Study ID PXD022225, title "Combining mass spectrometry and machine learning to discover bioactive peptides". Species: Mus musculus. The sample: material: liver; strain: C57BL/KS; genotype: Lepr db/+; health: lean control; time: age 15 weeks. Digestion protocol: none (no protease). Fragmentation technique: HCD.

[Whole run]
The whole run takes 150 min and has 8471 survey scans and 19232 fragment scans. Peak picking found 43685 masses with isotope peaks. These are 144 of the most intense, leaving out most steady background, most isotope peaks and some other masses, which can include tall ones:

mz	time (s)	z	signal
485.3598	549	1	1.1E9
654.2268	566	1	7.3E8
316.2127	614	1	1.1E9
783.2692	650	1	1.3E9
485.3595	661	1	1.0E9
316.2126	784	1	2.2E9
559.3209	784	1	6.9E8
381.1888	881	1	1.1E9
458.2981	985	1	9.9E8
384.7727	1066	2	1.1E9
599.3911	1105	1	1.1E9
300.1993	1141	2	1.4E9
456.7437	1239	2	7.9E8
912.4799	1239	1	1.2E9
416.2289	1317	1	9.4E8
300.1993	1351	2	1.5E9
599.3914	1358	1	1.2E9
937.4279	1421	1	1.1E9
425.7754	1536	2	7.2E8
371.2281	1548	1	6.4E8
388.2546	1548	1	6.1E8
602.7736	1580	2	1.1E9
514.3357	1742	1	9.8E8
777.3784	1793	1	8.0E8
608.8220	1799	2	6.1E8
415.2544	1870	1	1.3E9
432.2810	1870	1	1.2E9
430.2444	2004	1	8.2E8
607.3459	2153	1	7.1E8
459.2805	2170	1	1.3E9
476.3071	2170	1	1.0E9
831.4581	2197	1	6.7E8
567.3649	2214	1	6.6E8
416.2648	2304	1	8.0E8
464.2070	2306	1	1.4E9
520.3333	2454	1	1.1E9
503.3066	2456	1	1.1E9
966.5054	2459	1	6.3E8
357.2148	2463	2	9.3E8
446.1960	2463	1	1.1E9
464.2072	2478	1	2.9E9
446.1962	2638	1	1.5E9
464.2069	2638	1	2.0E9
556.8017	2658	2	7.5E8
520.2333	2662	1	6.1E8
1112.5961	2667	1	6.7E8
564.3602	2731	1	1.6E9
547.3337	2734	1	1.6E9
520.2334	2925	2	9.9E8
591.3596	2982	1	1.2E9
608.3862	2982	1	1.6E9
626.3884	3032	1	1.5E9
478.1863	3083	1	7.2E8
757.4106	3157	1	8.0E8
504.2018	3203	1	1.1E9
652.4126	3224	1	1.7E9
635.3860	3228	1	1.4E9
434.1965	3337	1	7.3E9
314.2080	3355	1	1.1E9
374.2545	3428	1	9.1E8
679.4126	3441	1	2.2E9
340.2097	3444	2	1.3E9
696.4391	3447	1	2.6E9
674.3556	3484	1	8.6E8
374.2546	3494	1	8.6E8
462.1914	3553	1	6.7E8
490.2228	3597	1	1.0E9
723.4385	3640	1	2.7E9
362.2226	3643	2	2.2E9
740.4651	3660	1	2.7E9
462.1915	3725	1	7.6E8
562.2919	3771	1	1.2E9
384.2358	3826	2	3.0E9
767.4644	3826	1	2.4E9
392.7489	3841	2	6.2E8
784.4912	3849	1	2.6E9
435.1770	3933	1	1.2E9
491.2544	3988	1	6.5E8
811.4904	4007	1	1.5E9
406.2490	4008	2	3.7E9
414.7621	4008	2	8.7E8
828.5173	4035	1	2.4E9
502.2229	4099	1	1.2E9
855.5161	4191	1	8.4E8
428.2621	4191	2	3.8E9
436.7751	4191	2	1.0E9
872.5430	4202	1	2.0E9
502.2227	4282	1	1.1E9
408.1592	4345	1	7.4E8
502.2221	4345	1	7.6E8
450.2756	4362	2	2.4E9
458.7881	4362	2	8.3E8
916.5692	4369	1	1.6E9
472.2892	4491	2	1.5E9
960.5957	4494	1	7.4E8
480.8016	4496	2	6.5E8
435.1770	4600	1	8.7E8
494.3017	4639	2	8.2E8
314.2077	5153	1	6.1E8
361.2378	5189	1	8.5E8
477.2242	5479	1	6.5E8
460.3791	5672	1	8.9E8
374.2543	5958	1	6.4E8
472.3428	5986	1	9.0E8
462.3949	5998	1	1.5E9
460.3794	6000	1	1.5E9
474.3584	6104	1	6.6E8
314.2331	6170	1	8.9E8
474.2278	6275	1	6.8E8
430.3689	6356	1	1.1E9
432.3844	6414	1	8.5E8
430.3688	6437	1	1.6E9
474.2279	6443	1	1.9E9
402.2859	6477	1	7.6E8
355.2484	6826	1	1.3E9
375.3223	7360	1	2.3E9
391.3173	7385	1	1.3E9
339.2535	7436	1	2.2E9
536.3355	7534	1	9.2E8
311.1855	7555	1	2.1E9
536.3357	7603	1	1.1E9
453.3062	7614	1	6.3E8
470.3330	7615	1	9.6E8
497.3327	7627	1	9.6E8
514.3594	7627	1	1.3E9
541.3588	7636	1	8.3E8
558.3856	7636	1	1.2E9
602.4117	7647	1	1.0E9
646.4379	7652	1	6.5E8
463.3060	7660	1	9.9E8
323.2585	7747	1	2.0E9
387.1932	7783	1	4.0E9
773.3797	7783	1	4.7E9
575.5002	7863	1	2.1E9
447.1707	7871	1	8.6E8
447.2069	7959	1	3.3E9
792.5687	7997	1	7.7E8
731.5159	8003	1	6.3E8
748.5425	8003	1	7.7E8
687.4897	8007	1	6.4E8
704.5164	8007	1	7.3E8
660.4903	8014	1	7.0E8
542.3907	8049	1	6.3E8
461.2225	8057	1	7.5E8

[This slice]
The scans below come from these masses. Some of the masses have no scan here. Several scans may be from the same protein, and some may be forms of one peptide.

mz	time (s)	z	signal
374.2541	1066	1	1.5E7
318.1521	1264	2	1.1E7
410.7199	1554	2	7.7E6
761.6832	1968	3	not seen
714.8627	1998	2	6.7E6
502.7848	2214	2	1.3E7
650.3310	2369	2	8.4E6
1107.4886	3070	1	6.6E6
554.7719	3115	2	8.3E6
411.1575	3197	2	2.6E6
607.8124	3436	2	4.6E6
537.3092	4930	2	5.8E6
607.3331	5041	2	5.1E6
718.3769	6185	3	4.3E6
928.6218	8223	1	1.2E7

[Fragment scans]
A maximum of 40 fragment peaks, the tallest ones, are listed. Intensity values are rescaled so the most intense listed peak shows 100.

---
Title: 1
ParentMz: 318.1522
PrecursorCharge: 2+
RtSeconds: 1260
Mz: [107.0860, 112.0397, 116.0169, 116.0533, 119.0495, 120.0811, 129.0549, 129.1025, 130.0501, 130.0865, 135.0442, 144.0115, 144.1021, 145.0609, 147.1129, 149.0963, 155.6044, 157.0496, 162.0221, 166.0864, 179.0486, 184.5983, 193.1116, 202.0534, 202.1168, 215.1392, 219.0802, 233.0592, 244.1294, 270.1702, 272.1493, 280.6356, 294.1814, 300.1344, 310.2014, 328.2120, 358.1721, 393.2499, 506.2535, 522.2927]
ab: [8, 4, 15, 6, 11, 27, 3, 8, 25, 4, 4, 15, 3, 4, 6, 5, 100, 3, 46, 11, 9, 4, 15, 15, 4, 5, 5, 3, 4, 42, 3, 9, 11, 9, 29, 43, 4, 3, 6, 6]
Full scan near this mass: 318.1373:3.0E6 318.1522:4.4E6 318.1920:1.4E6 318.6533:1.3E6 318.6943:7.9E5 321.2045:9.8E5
Putative peptide: unknown

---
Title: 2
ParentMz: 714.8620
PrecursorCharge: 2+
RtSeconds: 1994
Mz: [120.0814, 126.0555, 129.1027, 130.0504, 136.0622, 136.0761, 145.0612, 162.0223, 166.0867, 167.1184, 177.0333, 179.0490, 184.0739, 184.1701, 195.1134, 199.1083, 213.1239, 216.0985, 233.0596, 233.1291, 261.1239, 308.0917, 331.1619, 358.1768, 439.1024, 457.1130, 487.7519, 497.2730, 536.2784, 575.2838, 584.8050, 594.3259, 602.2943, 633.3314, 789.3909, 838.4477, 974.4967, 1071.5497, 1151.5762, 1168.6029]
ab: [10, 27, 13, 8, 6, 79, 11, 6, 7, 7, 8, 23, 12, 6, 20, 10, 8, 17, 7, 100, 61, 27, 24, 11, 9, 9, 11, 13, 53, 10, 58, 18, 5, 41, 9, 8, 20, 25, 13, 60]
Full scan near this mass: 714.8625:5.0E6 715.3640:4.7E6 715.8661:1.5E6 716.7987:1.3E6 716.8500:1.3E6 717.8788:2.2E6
Putative peptide: YPPPPSSKPFPTN
Probability: 0.99
Fragment ions:
- 120.08: imm. F
- 136.08: imm. Y
- 167.12: int PP-CO
- 195.11: int PP
- 199.11: int PT
- 216.10: y2-H2O
- 233.13: a2
- 261.12: b2
- 331.16: y3
- 358.18: b3
- 487.75: y9++
- 497.27: int PPSSK
- 536.28: y10++
- 575.28: y5
- 584.81: y11++
- 594.33: int PPPSSK
- 633.33: y12++
- 974.50: y9
- 1071.55: y10
- 1151.58: y11-NH3
- 1168.60: y11

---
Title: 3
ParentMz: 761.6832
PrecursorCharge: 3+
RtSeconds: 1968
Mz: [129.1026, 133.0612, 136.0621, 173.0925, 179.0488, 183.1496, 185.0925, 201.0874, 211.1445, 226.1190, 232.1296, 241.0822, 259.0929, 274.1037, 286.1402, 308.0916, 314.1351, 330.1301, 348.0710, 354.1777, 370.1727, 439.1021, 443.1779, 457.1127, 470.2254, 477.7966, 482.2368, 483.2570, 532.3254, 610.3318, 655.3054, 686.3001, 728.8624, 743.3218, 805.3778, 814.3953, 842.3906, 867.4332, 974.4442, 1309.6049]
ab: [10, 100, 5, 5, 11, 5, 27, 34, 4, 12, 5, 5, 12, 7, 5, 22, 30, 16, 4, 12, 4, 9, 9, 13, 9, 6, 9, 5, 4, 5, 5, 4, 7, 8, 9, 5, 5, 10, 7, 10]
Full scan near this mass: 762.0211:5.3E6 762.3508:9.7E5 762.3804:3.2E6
Putative peptide: [+42.0106]-AAEEPQQQKQEPLGSDSEGVN
Probability: 0.90
Fragment ions:
- 133.06: y1
- 173.09: int AE-CO
- 183.15: int PL-CO
- 185.09: b2
- 201.09: int AE
- 211.14: int PL
- 226.12: int PQ
- 232.13: y2
- 241.08: int EE-H2O
- 259.09: int EE
- 274.10: int SEG
- 286.14: a3
- 314.14: b3
- 330.13: int AEE
- 354.18: int PQQ
- 443.18: b4
- 470.23: int PLGSD
- 482.24: int PQQQ
- 483.26: int KQEP
- 610.33: int PQQQK
- 655.31: b11++
- 974.44: y10
- 1309.60: b11

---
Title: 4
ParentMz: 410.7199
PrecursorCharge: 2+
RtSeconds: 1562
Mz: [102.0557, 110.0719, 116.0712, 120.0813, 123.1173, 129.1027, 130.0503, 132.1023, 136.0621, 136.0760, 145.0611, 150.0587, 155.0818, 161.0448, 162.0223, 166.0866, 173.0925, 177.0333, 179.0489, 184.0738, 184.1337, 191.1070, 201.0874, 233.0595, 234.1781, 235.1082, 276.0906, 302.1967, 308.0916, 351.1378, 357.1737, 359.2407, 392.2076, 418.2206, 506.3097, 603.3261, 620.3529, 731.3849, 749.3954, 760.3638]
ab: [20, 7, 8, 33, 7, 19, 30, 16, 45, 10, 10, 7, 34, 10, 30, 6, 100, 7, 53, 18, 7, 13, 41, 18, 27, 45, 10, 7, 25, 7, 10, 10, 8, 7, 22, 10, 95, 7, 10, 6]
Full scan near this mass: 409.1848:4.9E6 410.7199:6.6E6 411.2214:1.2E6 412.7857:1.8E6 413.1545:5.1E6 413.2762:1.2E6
Putative peptide: AENFRAL
Probability: 0.90
Fragment ions:
- 102.06: imm. E
- 120.08: imm. F
- 132.10: y1
- 173.09: a2
- 201.09: b2
- 359.24: y3
- 418.22: int NFR
- 506.31: y4
- 603.33: y5-NH3
- 620.35: y5
- 731.38: y6-H2O
- 749.40: y6

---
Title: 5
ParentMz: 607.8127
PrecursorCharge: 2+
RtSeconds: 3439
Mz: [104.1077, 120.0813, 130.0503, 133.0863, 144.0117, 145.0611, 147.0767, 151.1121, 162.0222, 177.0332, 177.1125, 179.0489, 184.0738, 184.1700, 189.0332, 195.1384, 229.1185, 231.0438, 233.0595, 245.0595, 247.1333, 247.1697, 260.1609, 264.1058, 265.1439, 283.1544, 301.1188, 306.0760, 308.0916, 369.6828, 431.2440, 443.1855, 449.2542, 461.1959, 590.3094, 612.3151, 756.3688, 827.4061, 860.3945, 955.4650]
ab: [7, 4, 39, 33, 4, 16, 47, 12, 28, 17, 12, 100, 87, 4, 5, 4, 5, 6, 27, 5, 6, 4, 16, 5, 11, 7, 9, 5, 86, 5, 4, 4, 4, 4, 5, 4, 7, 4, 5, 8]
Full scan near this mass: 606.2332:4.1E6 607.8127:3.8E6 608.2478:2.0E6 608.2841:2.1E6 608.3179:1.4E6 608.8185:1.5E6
Putative peptide: NPFGPVSGAQIQ
Probability: 0.90
Fragment ions:
- 120.08: imm. F
- 130.05: y1-NH3
- 147.08: y1
- 260.16: y2
- 612.32: b6
- 756.37: b8
- 827.41: b9
- 955.47: b10

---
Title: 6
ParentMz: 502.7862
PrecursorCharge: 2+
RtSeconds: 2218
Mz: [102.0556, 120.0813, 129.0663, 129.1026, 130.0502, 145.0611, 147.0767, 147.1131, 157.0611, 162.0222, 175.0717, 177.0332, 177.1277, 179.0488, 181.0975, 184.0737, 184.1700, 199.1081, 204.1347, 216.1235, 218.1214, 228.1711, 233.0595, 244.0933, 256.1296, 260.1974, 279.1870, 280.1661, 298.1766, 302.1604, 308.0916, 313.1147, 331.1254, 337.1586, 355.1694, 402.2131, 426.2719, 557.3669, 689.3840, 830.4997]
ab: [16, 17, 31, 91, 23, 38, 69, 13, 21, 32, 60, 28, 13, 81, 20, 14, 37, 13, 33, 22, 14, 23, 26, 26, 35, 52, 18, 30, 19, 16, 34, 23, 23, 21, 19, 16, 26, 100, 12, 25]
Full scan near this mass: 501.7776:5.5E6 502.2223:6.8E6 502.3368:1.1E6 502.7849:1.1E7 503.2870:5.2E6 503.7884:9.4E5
Putative peptide: SSSSVPTVKL
Probability: 0.80
Fragment ions:
- 147.08: a2
- 157.06: b2-H2O
- 175.07: b2
- 244.09: b3-H2O
- 260.20: y2
- 279.19: y5++
- 280.17: int VPT-H2O
- 298.18: int VPT
- 331.13: b4-H2O
- 426.27: int PTVK
- 557.37: y5
- 830.50: y8

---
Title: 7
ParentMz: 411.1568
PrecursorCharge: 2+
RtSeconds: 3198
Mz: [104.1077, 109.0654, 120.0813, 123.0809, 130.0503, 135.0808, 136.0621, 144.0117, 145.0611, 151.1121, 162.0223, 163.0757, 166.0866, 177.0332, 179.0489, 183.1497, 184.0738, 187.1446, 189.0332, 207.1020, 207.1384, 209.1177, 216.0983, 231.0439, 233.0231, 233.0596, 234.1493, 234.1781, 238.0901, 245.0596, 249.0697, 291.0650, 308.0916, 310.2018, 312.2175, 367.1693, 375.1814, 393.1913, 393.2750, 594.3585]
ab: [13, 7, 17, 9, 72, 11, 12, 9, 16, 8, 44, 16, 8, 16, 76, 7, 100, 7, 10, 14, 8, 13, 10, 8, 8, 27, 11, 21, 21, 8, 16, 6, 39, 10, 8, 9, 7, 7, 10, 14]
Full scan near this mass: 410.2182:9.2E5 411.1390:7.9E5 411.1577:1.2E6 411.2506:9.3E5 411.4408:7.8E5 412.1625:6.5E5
Putative peptide: none found

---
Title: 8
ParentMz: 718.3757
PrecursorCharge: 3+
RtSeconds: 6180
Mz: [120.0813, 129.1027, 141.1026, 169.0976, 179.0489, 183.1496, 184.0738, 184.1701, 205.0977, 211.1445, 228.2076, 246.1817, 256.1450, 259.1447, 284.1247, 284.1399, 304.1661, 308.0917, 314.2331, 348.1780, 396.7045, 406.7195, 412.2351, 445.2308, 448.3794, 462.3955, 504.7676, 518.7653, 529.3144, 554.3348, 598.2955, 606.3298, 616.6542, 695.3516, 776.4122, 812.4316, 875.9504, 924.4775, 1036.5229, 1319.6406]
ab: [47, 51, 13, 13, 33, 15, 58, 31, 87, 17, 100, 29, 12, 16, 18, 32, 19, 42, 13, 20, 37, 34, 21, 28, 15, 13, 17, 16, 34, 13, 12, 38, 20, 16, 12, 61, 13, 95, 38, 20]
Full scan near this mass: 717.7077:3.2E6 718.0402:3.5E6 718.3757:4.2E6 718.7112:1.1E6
Putative peptide: no confident match

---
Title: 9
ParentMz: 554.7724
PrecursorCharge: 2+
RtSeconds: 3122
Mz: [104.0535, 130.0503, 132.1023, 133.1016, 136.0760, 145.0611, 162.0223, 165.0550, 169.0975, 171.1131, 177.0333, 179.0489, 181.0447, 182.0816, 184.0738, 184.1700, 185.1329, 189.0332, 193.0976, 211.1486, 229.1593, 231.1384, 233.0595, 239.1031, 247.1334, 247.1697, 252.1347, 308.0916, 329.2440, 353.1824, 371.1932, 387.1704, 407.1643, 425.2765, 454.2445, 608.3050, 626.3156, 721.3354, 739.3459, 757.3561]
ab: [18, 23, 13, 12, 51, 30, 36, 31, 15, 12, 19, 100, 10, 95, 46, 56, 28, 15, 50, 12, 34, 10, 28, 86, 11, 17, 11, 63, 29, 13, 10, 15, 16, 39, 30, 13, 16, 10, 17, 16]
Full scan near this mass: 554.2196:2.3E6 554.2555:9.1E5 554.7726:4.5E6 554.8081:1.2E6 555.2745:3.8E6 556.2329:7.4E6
Putative peptide: PATTPTGMIGY
Probability: 0.99
Fragment ions:
- 104.05: imm. M
- 136.08: imm. Y
- 169.10: b2
- 182.08: y1
- 239.10: y2
- 252.13: b3-H2O
- 353.18: b4-H2O
- 371.19: b4
- 387.17: int PTGM
- 608.31: b7-H2O
- 626.32: b7
- 739.35: b8-H2O
- 757.36: b8

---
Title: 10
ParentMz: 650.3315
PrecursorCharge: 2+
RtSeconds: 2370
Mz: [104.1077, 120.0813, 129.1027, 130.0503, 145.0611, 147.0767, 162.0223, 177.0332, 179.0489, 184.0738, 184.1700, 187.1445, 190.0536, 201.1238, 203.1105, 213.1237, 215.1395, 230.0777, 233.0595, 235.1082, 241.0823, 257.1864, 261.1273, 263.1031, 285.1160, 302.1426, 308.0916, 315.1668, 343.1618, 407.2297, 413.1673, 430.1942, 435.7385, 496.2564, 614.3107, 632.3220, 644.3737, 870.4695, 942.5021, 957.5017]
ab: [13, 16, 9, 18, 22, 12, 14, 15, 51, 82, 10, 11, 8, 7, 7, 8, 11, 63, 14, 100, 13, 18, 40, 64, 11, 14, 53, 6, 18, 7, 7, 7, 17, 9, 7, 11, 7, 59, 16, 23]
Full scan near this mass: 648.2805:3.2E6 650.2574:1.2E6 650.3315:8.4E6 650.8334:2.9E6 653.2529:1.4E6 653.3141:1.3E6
Putative peptide: DNLSPEEVQLR
Probability: 0.90
Fragment ions:
- 230.08: b2
- 315.17: a3
- 343.16: b3
- 413.17: b4-NH3
- 430.19: b4
- 435.74: y7++
- 644.37: y5
- 870.47: y7
- 957.50: y8

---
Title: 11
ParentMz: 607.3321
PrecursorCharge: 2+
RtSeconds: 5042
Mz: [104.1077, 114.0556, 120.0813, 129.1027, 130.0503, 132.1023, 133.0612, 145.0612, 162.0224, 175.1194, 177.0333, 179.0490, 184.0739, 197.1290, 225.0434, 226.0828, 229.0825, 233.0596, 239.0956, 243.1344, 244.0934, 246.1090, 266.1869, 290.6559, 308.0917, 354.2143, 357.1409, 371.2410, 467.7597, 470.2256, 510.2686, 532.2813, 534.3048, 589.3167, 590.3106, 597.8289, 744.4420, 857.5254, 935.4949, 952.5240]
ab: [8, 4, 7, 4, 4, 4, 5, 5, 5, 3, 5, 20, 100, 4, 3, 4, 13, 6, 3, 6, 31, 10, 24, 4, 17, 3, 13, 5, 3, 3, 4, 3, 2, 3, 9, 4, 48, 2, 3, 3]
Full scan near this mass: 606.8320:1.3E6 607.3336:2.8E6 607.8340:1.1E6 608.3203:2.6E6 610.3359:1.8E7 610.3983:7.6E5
Putative peptide: [+42.0106]-ADQIPLYPVR
Probability: 0.99
Fragment ions:
- 114.06: b1
- 175.12: y1
- 229.08: b2
- 354.21: y3-NH3
- 357.14: b3
- 371.24: y3
- 470.23: b4
- 534.30: y4
- 744.44: y6
- 857.53: y7

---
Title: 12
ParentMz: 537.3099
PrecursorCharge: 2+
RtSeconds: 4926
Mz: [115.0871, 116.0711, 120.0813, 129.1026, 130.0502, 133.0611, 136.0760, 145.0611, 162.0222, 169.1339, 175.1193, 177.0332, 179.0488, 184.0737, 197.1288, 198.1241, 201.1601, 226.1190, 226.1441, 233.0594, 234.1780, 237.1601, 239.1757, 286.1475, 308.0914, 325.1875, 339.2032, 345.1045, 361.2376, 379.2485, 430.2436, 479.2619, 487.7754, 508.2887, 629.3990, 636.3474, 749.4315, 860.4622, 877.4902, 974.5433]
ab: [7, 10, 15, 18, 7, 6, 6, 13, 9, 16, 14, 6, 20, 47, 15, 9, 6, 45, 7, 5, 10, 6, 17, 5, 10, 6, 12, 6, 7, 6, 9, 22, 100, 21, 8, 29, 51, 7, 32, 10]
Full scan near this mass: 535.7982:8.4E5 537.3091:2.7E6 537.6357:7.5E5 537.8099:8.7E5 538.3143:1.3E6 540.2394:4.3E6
Putative peptide: PGAVPGGLPGGVP-[-0.9840]
Probability: 0.90
Fragment ions:
- 115.09: y1
- 198.12: a3
- 226.12: b3
- 325.19: b4
- 479.26: b6
- 749.43: y9
- 860.46: b11
Looks chimeric with: VPQLQGYLR, 2+, precursor 537.31. Ions: y1 175.12, b2 197.13, y4 508.29, y5 636.35, y7 877.49, y8 974.54

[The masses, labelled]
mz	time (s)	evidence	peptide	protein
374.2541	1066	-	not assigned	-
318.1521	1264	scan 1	not assigned	-
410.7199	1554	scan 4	AENFRAL	-
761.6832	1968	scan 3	[+42.0106]-AAEEPQQQKQEPLGSDSEGVN	Otub1
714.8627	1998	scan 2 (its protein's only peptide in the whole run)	YPPPPSSKPFPTN	Galc (rests on one peptide)
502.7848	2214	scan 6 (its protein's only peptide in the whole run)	SSSSVPTVKL (uncertain)	Aldh6a1, if the peptide is right (rests on one peptide)
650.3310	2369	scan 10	DNLSPEEVQLR	Snap23
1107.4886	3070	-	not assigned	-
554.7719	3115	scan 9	PATTPTGMIGY	Picalm
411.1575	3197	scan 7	not assigned	-
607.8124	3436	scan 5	NPFGPVSGAQIQ	Picalm
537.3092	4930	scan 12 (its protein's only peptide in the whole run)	PGAVPGGLPGGVP-[-0.9840]	Eln (rests on one peptide)
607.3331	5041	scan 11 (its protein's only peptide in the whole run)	[+42.0106]-ADQIPLYPVR	Atp9b (rests on one peptide)
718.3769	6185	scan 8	not assigned	-
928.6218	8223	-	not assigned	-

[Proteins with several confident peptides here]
- Scans 5 and 9: 2 peptides of Phosphatidylinositol-binding clathrin assembly protein (Picalm, Q7M6Y3). These scans cover residues 609-619 and 647-658 of its 660 residues.